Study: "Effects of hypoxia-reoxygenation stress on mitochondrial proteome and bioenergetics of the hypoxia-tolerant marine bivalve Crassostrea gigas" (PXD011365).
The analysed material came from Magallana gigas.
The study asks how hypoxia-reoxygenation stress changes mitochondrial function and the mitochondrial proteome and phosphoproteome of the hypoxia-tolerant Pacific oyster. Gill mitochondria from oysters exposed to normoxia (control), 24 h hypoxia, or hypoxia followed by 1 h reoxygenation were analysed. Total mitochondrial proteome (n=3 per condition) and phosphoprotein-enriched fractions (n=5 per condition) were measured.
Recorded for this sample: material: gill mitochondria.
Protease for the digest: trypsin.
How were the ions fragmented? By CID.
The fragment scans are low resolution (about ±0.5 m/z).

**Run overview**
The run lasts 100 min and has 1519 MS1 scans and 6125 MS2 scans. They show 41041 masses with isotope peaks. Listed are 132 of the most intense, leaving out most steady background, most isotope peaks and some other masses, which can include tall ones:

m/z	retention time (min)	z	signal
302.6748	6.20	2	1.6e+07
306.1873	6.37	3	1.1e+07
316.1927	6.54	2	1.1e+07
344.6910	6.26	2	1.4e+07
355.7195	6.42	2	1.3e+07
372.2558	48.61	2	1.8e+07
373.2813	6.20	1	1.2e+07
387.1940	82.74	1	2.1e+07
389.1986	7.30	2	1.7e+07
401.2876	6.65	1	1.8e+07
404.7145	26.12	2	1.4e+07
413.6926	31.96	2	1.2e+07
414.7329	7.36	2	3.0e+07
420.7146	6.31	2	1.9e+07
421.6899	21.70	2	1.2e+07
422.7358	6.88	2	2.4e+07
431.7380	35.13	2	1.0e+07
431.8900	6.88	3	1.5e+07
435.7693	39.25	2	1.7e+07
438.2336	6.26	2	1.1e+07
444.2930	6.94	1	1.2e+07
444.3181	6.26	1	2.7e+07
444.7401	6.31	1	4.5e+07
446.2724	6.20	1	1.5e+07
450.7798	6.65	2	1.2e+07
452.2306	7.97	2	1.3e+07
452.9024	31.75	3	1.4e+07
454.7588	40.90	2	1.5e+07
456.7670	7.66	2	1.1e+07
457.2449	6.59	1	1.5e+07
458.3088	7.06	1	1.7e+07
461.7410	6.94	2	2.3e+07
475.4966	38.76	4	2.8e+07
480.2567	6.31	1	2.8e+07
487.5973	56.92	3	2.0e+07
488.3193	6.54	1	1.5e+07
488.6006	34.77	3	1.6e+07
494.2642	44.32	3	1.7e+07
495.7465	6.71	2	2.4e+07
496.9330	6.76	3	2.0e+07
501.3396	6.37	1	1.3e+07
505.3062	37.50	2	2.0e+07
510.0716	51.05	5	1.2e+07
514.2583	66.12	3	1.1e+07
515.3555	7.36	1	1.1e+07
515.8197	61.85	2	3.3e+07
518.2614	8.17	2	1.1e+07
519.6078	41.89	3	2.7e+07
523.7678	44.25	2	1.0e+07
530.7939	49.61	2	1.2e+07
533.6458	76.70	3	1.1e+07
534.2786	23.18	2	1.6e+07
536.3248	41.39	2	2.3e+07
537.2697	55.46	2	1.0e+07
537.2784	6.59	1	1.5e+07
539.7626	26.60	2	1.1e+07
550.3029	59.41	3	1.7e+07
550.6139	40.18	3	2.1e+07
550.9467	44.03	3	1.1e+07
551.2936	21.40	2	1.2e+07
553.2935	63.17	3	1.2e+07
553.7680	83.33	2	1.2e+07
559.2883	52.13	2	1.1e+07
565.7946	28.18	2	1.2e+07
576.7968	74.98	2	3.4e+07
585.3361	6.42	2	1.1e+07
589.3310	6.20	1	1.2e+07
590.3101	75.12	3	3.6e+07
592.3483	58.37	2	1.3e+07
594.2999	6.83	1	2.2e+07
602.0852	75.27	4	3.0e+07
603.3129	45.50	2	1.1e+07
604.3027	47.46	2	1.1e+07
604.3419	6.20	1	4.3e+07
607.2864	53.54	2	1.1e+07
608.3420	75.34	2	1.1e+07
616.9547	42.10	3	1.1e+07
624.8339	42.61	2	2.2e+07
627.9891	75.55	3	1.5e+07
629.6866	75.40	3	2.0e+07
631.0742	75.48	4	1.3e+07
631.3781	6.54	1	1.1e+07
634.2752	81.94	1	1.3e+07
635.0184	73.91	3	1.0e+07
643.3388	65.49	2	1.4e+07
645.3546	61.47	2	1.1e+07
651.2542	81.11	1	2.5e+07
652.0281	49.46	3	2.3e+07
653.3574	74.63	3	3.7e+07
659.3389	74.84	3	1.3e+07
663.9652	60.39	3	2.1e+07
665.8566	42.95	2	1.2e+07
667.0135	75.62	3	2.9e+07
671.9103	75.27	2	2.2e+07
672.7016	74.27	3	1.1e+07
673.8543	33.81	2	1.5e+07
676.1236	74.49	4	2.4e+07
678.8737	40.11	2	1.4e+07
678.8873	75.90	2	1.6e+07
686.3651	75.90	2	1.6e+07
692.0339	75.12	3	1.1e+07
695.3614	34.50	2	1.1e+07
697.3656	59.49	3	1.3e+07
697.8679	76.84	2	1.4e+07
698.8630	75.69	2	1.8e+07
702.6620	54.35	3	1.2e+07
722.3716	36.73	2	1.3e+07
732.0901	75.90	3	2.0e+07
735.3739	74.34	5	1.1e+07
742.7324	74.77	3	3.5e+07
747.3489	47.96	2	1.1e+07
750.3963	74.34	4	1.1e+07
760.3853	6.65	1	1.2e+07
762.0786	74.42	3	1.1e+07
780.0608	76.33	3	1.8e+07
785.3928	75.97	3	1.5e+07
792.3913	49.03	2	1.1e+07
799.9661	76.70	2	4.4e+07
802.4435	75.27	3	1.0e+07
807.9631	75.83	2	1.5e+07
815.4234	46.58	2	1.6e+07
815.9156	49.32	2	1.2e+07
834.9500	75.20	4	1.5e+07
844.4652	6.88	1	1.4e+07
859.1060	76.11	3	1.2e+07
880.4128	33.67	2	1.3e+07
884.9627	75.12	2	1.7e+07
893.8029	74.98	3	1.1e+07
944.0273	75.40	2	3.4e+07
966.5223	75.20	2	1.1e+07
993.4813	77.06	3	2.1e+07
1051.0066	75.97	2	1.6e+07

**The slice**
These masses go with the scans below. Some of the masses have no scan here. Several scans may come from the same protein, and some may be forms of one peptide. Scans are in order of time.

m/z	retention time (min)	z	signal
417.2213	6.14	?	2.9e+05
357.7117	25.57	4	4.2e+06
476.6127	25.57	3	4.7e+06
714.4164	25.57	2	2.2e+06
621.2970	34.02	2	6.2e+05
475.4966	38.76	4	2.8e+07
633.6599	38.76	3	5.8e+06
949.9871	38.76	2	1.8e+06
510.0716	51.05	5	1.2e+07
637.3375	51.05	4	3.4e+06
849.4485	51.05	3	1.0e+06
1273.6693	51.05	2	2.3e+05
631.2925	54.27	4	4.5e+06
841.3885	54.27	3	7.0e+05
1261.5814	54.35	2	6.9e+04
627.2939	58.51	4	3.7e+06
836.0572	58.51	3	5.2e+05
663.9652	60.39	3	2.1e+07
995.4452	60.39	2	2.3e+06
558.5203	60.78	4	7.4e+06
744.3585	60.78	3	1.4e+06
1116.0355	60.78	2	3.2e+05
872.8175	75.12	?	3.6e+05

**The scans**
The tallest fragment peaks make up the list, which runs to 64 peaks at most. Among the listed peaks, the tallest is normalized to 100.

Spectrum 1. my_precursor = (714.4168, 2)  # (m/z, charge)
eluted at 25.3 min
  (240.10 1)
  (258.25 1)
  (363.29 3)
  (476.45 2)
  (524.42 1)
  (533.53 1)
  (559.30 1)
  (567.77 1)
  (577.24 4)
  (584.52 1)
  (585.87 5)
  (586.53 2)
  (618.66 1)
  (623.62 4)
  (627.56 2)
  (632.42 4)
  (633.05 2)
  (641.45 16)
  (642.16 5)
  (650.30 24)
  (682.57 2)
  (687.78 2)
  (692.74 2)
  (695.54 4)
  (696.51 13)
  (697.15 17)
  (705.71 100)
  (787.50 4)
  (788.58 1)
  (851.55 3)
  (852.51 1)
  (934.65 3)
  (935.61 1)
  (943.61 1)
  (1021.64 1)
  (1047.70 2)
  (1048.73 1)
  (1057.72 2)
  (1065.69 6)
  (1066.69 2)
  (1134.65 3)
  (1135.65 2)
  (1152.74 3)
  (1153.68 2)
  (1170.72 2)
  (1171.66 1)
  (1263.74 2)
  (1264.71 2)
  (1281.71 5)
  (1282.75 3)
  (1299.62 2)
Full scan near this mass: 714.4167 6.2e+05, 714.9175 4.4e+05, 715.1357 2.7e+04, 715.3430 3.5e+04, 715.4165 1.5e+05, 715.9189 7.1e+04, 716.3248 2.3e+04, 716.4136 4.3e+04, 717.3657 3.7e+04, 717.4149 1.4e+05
Labelled peaks: 363.29 -> y3 | 787.50 -> y7 | 1170.72 -> y10 | 585.87 -> y10(2+) | 650.30 -> y11(2+) | 641.45 -> b5 | 851.55 -> b7 | 1065.69 -> b9 | 934.65 -> b8-H2O | 1047.70 -> b9-H2O | 1134.65 -> b10-H2O | 1263.74 -> b11-H2O | 705.71 -> parent-H2O(2+) | 788.58 -> y7 13C | 852.51 -> b7 13C | 1066.69 -> b9 13C | 1171.66 -> y10 13C
What it could be:
1. EKLNRPLTLSEK: very strong, 99%
Protein: Aconitate hydratase, mitochondrial (A0A8W8JSN8, Magallana gigas)

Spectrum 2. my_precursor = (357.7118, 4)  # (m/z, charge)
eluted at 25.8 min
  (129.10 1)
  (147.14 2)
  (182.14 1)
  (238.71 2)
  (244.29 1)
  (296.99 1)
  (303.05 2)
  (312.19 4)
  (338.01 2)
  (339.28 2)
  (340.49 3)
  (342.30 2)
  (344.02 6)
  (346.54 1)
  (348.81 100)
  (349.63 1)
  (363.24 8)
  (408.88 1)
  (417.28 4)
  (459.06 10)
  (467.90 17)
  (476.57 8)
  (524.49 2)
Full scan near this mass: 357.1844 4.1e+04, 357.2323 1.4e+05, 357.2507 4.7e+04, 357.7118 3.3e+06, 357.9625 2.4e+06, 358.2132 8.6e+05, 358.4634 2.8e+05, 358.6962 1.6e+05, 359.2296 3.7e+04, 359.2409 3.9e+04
Labelled peaks: 147.14 -> y1 | 363.24 -> y3 | 238.71 -> y4(2+) | 417.28 -> b7-H2O(2+) | 467.90 -> b8-H2O(2+) | 524.49 -> b9-H2O(2+)
What it could be:
1. EKLNRPLTLSEK: strong, 90%
Protein: Aconitate hydratase, mitochondrial (A0A8W8JSN8, Magallana gigas)

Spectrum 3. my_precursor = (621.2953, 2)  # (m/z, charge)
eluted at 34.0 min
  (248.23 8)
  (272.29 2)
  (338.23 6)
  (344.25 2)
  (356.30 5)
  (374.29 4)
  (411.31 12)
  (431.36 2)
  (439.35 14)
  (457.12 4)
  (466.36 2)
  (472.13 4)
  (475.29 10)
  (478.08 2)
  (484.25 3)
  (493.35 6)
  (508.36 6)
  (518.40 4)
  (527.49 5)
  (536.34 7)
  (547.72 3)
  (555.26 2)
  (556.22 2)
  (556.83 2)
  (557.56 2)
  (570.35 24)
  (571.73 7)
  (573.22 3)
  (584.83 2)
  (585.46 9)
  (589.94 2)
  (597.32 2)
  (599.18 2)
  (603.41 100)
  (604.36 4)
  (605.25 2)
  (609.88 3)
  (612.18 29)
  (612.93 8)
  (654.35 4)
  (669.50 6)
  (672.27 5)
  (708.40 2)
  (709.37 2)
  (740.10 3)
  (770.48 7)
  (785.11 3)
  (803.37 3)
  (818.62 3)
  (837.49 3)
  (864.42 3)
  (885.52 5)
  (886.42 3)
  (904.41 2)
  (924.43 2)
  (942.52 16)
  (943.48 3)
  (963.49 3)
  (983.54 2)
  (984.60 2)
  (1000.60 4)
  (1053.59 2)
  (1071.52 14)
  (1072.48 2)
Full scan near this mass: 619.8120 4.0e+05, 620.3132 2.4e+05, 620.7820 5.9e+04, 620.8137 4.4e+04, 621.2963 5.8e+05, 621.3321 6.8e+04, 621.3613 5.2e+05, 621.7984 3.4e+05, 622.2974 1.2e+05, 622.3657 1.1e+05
Labelled peaks: 338.23 -> y2 | 439.35 -> y3 | 570.35 -> y4 | 669.50 -> y5 | 770.48 -> y6 | 885.52 -> y7 | 942.52 -> y8 | 1071.52 -> y9 | 536.34 -> y9(2+) | 803.37 -> b8 | 904.41 -> b9 | 924.43 -> y8-H2O | 1053.59 -> y9-H2O | 555.26 -> b6-H2O | 654.35 -> b7-H2O | 272.29 -> a3 | 612.18 -> parent-H2O(2+) | 943.48 -> y8 13C | 1072.48 -> y9 13C
What it could be:
1. VAEGDTVMTYR: very strong, 99%
Protein: E3 ubiquitin-protein ligase RNF25 (CGI_10006445, K1PX68, Magallana gigas)

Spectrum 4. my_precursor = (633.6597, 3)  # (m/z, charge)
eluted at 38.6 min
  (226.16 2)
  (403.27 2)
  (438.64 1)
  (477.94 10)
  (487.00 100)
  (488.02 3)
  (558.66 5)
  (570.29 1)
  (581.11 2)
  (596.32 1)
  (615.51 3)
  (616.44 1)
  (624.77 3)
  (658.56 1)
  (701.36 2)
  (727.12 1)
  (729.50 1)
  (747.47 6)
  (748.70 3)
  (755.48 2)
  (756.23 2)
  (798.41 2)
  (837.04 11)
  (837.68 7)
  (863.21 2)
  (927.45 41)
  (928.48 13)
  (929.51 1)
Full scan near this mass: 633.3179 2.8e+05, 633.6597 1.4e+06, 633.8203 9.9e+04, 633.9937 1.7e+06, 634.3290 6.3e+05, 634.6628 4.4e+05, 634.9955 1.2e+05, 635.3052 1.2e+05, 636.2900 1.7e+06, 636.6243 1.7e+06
Labelled peaks: 403.27 -> y3 | 747.47 -> y6 | 487.00 -> y8(2+) | 837.04 -> y14(2+) | 558.66 -> y14(3+) | 927.45 -> b8 | 863.21 -> b15(2+) | 477.94 -> y8-H2O(2+) | 928.48 -> b8 13C
What it could be:
1. ILYGHIDDPKTQDIDR: very strong, 99%
Protein: Aconitate hydratase, mitochondrial (A0A8W8JSN8, Magallana gigas)

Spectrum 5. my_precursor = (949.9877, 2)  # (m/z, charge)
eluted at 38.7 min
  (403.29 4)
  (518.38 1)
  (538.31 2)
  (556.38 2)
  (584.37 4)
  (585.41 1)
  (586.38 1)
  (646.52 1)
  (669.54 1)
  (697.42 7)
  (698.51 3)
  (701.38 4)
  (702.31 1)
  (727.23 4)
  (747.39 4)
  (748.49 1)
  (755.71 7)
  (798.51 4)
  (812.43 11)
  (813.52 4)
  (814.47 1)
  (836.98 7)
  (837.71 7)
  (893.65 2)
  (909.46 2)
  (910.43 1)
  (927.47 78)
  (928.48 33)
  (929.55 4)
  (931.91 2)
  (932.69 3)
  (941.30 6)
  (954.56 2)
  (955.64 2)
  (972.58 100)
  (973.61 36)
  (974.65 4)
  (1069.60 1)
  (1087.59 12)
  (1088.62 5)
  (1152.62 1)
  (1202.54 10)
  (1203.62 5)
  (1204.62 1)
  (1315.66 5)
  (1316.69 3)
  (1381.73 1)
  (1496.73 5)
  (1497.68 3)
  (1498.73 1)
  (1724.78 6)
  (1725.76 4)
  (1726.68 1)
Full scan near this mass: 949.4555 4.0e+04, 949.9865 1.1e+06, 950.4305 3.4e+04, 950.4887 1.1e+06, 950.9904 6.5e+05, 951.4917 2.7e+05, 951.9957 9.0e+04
The same neutral mass as scan 4, at another charge and at about the same time. Shared peaks include scan 4's b8, y3, y6 and y14(2+).
Labelled peaks: 403.29 -> y3 | 747.39 -> y6 | 972.58 -> y8 | 1087.59 -> y9 | 1202.54 -> y10 | 1315.66 -> y11 | 836.98 -> y14(2+) | 893.65 -> y15(2+) | 584.37 -> b5 | 697.42 -> b6 | 812.43 -> b7 | 927.47 -> b8 | 1152.62 -> b10 | 1381.73 -> b12 | 1496.73 -> b13 | 1724.78 -> b15 | 954.56 -> y8-H2O | 909.46 -> b8-H2O | 585.41 -> b5 13C | 698.51 -> b6 13C | 748.49 -> y6 13C | 813.52 -> b7 13C | 928.48 -> b8 13C | 955.64 -> y8-H2O 13C | 973.61 -> y8 13C | 1088.62 -> y9 13C | 1203.62 -> y10 13C | 1316.69 -> y11 13C | 1497.68 -> b13 13C | 1725.76 -> b15 13C
What it could be:
1. ILYGHIDDPKTQDIDR: very strong, 99%
Protein: Aconitate hydratase, mitochondrial (A0A8W8JSN8, Magallana gigas)

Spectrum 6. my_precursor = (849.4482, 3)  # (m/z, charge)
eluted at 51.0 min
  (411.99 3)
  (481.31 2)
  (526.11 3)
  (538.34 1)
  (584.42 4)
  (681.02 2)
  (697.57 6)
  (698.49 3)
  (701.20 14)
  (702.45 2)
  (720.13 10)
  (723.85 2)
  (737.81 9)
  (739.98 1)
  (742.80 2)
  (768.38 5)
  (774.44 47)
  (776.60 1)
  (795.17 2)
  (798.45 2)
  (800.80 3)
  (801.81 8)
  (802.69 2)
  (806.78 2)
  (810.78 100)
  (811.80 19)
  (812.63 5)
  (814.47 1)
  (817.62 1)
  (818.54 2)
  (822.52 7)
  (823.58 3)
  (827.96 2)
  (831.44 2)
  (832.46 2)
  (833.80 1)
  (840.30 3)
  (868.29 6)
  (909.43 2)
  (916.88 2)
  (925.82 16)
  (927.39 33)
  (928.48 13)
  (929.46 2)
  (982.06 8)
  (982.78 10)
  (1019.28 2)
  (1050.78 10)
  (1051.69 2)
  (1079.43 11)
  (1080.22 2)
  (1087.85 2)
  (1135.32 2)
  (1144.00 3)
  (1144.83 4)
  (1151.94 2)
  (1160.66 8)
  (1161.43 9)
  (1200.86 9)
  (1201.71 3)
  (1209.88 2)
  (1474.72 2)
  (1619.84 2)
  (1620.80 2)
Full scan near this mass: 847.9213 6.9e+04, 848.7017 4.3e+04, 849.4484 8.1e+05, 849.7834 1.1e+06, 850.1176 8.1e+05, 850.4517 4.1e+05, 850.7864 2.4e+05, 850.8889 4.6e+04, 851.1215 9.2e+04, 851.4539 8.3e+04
Against scan 5, this peptide measures about 647.36 Da heavier. The peaks in common include scan 5's b5, b6 and b8. Shifted by that mass, divided by the ion's charge: that scan's y14(2+) to 1160.66 (y20(2+) here).
Labelled peaks: 822.52 -> y7 | 411.99 -> y7(2+) | 526.11 -> y9(2+) | 810.78 -> y14(2+) | 868.29 -> y15(2+) | 925.82 -> y16(2+) | 982.06 -> y17(2+) | 1079.43 -> y19(2+) | 720.13 -> y19(3+) | 1160.66 -> y20(2+) | 774.44 -> y20(3+) | 584.42 -> b5 | 697.57 -> b6 | 927.39 -> b8 | 1019.28 -> b18(2+) | 1200.86 -> b21(2+) | 801.81 -> y14-H2O(2+) | 1135.32 -> b20-H2O(2+) | 1050.78 -> y9 or y18(2+) | 698.49 -> b6 13C | 823.58 -> y7 13C | 928.48 -> b8 13C
What it could be:
1. ILYGHIDDPKTQDIDRGVSYLK: very strong, 99%
Protein: Aconitate hydratase, mitochondrial (A0A8W8JSN8, Magallana gigas)

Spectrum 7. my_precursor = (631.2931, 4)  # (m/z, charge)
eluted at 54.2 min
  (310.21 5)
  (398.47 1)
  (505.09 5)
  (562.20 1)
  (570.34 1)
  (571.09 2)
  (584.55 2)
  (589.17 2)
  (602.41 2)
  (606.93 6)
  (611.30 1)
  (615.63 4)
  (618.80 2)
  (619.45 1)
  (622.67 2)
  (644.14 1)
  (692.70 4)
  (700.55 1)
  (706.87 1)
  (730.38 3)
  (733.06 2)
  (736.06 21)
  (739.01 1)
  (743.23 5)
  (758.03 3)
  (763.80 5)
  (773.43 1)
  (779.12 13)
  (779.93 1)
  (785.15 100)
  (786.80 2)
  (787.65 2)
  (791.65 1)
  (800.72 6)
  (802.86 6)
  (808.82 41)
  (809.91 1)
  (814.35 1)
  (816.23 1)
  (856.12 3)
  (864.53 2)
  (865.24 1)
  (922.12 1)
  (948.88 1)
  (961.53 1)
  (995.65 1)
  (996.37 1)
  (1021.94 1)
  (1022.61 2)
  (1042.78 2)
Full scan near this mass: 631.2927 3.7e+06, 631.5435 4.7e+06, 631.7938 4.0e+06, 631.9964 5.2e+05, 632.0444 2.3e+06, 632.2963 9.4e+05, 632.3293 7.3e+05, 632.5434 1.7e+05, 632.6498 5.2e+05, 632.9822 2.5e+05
Labelled peaks: 310.21 -> y2 | 602.41 -> y4 | 730.38 -> y5 | 692.70 -> y10(2+) | 800.72 -> y12(2+) | 864.53 -> y13(2+) | 736.06 -> y17(3+) | 785.15 -> y18(3+) | 808.82 -> y19(3+) | 758.03 -> b13(2+) | 1042.78 -> b17(2+) | 779.12 -> y18-H2O(3+) or y18-NH3(3+)
What it could be:
1. VAM[Oxidation]SKFDQDTFIDYDKYEYK: very strong, 99%
Protein: Aconitate hydratase, mitochondrial (A0A8W8JSN8, Magallana gigas)

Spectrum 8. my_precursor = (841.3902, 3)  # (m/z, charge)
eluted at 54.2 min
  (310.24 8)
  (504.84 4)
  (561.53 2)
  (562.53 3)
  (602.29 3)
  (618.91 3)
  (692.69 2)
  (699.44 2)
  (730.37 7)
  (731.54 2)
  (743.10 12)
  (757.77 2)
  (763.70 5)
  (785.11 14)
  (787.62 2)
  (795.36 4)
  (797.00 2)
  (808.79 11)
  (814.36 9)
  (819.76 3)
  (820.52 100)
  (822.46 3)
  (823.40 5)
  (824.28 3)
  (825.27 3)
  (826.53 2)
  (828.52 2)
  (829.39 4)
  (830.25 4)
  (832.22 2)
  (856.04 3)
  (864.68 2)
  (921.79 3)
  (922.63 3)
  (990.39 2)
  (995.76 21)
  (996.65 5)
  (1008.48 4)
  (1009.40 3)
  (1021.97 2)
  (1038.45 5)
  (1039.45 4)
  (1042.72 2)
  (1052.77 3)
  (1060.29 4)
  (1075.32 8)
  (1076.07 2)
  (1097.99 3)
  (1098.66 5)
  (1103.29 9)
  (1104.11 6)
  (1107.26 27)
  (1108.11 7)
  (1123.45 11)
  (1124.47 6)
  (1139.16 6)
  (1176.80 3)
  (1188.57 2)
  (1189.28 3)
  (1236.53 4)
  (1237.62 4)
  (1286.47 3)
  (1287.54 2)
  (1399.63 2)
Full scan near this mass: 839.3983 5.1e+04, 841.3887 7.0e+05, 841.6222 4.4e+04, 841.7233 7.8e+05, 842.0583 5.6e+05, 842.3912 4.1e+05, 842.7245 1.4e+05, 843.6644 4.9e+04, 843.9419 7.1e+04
Same neutral mass as scan 7, in a different charge state and at about the same time. The peaks in common include that scan's b13(2+), y2, y4, y5, y18(3+) and y19(3+).
Labelled peaks: 310.24 -> y2 | 602.29 -> y4 | 730.37 -> y5 | 1008.48 -> y7 | 504.84 -> y7(2+) | 1123.45 -> y8 | 1236.53 -> y9 | 618.91 -> y9(2+) | 743.10 -> y11(2+) | 995.76 -> y15(2+) | 1103.29 -> y17(2+) | 785.11 -> y18(3+) | 808.79 -> y19(3+) | 795.36 -> b7 | 1038.45 -> b9 | 1286.47 -> b11 | 1399.63 -> b12 | 757.77 -> b13(2+) | 1107.26 -> b18(2+) | 1097.99 -> b18-H2O(2+) | 731.54 -> y5 13C | 1009.40 -> y7 13C | 1039.45 -> b9 13C | 1124.47 -> y8 13C | 1237.62 -> y9 13C | 1287.54 -> b11 13C
What it could be:
1. VAM[Oxidation]SKFDQDTFIDYDKYEYK: very strong, 99%
Protein: Aconitate hydratase, mitochondrial (A0A8W8JSN8, Magallana gigas)

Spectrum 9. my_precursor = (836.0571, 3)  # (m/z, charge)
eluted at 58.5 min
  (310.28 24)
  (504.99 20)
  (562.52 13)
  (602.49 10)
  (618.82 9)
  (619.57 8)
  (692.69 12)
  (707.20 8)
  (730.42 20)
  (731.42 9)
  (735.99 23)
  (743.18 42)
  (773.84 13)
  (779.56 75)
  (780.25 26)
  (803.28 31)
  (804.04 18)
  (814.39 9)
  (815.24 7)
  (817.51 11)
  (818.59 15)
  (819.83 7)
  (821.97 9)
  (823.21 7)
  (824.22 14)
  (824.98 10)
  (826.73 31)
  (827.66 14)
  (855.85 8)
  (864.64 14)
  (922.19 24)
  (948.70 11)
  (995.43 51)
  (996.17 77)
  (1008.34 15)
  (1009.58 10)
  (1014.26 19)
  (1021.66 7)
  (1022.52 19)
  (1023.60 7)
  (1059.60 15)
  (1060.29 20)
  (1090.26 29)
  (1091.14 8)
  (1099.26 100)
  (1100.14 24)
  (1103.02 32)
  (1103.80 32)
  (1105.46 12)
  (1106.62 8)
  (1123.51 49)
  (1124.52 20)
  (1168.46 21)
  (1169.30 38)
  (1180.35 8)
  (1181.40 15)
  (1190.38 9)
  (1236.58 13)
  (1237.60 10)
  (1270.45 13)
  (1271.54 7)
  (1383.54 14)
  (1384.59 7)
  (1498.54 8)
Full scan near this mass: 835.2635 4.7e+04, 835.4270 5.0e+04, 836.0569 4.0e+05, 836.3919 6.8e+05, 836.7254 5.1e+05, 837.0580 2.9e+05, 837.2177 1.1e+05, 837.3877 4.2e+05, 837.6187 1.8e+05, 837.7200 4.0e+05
Relative to scan 7, this peptide measures about 15.99 Da lighter. The peaks in common include that scan's y2, y5, y13(2+) and y17(3+). Shifted by that mass, divided by the ion's charge: that scan's y19(3+) to 803.28.
Labelled peaks: 310.28 -> y2 | 730.42 -> y5 | 504.99 -> y7(2+) | 1236.58 -> y9 | 618.82 -> y9(2+) | 743.18 -> y11(2+) | 864.64 -> y13(2+) | 922.19 -> y14(2+) | 995.43 -> y15(2+) | 1059.60 -> y16(2+) | 1103.02 -> y17(2+) | 735.99 -> y17(3+) | 1168.46 -> y18(2+) | 803.28 -> y19(3+) | 1022.52 -> b9 | 1498.54 -> b13 | 1099.26 -> b18(2+) | 1090.26 -> b18-H2O(2+) | 562.52 -> b10(2+) or y8(2+) | 692.69 -> y10(2+) or b12(2+) | 779.56 -> y18(3+) or b7 | 1105.46 -> y8-H2O or b10-H2O | 1123.51 -> y8 or b10 | 731.42 -> y5 13C | 1023.60 -> b9 13C | 1237.60 -> y9 13C
What it could be:
1. VAMSKFDQDTFIDYDKYEYK: very strong, 99%
Protein: Aconitate hydratase, mitochondrial (A0A8W8JSN8, Magallana gigas)

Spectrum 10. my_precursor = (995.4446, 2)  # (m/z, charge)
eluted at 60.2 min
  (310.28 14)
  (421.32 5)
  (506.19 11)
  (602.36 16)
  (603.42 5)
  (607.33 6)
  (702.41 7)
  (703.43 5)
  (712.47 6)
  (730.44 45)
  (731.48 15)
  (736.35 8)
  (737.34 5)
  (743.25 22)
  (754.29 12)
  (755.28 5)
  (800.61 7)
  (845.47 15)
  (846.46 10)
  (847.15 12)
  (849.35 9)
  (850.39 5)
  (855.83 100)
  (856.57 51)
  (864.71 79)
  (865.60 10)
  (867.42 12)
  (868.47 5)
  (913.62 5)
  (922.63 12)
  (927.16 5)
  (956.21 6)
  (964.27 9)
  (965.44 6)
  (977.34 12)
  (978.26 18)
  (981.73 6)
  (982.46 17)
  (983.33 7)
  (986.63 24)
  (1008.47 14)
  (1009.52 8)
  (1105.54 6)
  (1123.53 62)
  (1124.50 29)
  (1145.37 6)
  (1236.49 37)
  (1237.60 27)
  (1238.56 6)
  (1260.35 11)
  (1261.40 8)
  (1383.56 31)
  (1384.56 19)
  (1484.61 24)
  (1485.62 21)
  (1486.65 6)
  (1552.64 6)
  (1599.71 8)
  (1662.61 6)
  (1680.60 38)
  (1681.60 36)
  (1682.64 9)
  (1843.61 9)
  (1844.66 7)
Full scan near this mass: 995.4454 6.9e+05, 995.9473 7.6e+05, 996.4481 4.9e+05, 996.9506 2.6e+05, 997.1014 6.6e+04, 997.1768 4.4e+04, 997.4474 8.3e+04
Compared with scan 9, the neutral mass is about 516.27 Da lighter. Recurring here: scan 9's y2, y5, y9 and y13(2+). Shifted by that mass: scan 9's b9 to 506.19 (b4 here), b13 to 982.46 (b8 here).
Labelled peaks: 310.28 -> y2 | 602.36 -> y4 | 730.44 -> y5 | 845.47 -> y6 | 1008.47 -> y7 | 1123.53 -> y8 | 1236.49 -> y9 | 1383.56 -> y10 | 1484.61 -> y11 | 1599.71 -> y12 | 800.61 -> y12(2+) | 864.71 -> y13(2+) | 506.19 -> b4 | 607.33 -> b5 | 754.29 -> b6 | 867.42 -> b7 | 982.46 -> b8 | 1145.37 -> b9 | 1680.60 -> b13 | 421.32 -> y3-H2O | 712.47 -> y5-H2O | 1105.54 -> y8-H2O | 736.35 -> b6-H2O | 849.35 -> b7-H2O | 1662.61 -> b13-H2O | 986.63 -> parent-H2O(2+) | 603.42 -> y4 13C | 731.48 -> y5 13C | 755.28 -> b6 13C | 846.46 -> y6 13C | 868.47 -> b7 13C | 983.33 -> b8 13C | 1009.52 -> y7 13C | 1124.50 -> y8 13C | 1237.60 -> y9 13C | 1384.56 -> y10 13C | 1485.62 -> y11 13C | 1681.60 -> b13 13C
What it could be:
1. FDQDTFIDYDKYEYK: very strong, 99%
Protein: Aconitate hydratase, mitochondrial (A0A8W8JSN8, Magallana gigas)

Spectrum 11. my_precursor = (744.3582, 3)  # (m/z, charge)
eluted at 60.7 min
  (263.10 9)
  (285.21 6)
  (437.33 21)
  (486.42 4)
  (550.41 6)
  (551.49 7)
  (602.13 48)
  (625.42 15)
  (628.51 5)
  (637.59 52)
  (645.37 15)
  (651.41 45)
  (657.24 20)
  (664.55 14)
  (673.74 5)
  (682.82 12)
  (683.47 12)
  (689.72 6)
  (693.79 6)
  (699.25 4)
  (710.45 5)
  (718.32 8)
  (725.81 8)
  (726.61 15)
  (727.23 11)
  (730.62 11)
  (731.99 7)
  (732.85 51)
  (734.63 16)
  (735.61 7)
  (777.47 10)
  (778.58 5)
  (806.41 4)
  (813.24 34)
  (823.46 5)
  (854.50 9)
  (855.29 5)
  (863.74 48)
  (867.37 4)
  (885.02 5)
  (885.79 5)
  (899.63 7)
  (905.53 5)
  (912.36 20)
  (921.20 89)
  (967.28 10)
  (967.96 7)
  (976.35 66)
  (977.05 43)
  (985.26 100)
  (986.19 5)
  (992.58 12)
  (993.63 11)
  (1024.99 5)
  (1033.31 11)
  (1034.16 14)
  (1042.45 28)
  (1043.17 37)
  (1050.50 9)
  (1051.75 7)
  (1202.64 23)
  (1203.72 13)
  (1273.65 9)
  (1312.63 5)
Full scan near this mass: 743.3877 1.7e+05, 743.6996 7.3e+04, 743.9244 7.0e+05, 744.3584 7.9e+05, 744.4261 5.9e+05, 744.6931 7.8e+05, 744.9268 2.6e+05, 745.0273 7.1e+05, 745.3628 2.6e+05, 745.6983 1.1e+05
Compared with scan 10, the neutral mass is about 241.18 Da heavier. The peaks in common include scan 10's b7. Moved by the same mass, divided by the ion's charge: that scan's y2 to 551.49 (y4 here), y12(2+) to 921.20 (y14(2+) here), y13(2+) to 985.26 (y15(2+) here).
Labelled peaks: 551.49 -> y4 | 486.42 -> y7(2+) | 625.42 -> y9(2+) | 682.82 -> y10(2+) | 813.24 -> y12(2+) | 863.74 -> y13(2+) | 921.20 -> y14(2+) | 985.26 -> y15(2+) | 657.24 -> y15(3+) | 1042.45 -> y16(2+) | 263.10 -> b2 | 867.37 -> b7 | 1043.17 -> b16(2+) | 730.62 -> y11-H2O(2+) | 854.50 -> y13-H2O(2+) | 1034.16 -> b16-H2O(2+) or y16-NH3(2+)
What it could be:
1. FDQDTFIDYDKYEYKLK: very strong, 99%
Protein: Aconitate hydratase, mitochondrial (A0A8W8JSN8, Magallana gigas)

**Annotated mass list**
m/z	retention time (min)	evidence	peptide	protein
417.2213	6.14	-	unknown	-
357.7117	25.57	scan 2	EKLNRPLTLSEK	Aconitate hydratase, mitochondrial (A0A8W8JSN8)
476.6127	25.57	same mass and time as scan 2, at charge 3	EKLNRPLTLSEK	Aconitate hydratase, mitochondrial (A0A8W8JSN8)
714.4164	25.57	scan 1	EKLNRPLTLSEK	Aconitate hydratase, mitochondrial (A0A8W8JSN8)
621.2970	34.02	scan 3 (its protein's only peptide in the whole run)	VAEGDTVMTYR	E3 ubiquitin-protein ligase RNF25 (K1PX68) (rests on one peptide)
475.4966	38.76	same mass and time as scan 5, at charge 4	ILYGHIDDPKTQDIDR	Aconitate hydratase, mitochondrial (A0A8W8JSN8)
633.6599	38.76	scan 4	ILYGHIDDPKTQDIDR	Aconitate hydratase, mitochondrial (A0A8W8JSN8)
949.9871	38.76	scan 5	ILYGHIDDPKTQDIDR	Aconitate hydratase, mitochondrial (A0A8W8JSN8)
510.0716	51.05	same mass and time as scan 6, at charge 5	ILYGHIDDPKTQDIDRGVSYLK	Aconitate hydratase, mitochondrial (A0A8W8JSN8)
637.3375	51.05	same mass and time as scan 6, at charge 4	ILYGHIDDPKTQDIDRGVSYLK	Aconitate hydratase, mitochondrial (A0A8W8JSN8)
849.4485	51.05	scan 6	ILYGHIDDPKTQDIDRGVSYLK	Aconitate hydratase, mitochondrial (A0A8W8JSN8)
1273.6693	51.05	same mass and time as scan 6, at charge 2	ILYGHIDDPKTQDIDRGVSYLK	Aconitate hydratase, mitochondrial (A0A8W8JSN8)
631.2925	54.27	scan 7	VAM[Oxidation]SKFDQDTFIDYDKYEYK	Aconitate hydratase, mitochondrial (A0A8W8JSN8)
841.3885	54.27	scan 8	VAM[Oxidation]SKFDQDTFIDYDKYEYK	Aconitate hydratase, mitochondrial (A0A8W8JSN8)
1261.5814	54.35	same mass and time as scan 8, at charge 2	VAM[Oxidation]SKFDQDTFIDYDKYEYK	Aconitate hydratase, mitochondrial (A0A8W8JSN8)
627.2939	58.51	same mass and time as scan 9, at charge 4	VAMSKFDQDTFIDYDKYEYK	Aconitate hydratase, mitochondrial (A0A8W8JSN8)
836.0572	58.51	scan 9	VAMSKFDQDTFIDYDKYEYK	Aconitate hydratase, mitochondrial (A0A8W8JSN8)
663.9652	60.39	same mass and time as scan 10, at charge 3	FDQDTFIDYDKYEYK	Aconitate hydratase, mitochondrial (A0A8W8JSN8)
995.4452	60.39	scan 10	FDQDTFIDYDKYEYK	Aconitate hydratase, mitochondrial (A0A8W8JSN8)
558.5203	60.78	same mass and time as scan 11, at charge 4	FDQDTFIDYDKYEYKLK	Aconitate hydratase, mitochondrial (A0A8W8JSN8)
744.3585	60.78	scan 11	FDQDTFIDYDKYEYKLK	Aconitate hydratase, mitochondrial (A0A8W8JSN8)
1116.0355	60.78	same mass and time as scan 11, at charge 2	FDQDTFIDYDKYEYKLK	Aconitate hydratase, mitochondrial (A0A8W8JSN8)
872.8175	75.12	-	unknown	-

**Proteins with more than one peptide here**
- Scans 1, 2, 4, 5, 6, 7, 8, 9, 10 and 11: 6 peptides of Aconitate hydratase, mitochondrial (A0A8W8JSN8, Magallana gigas). These scans cover residues 33-54 and 58-91 of its 783 residues.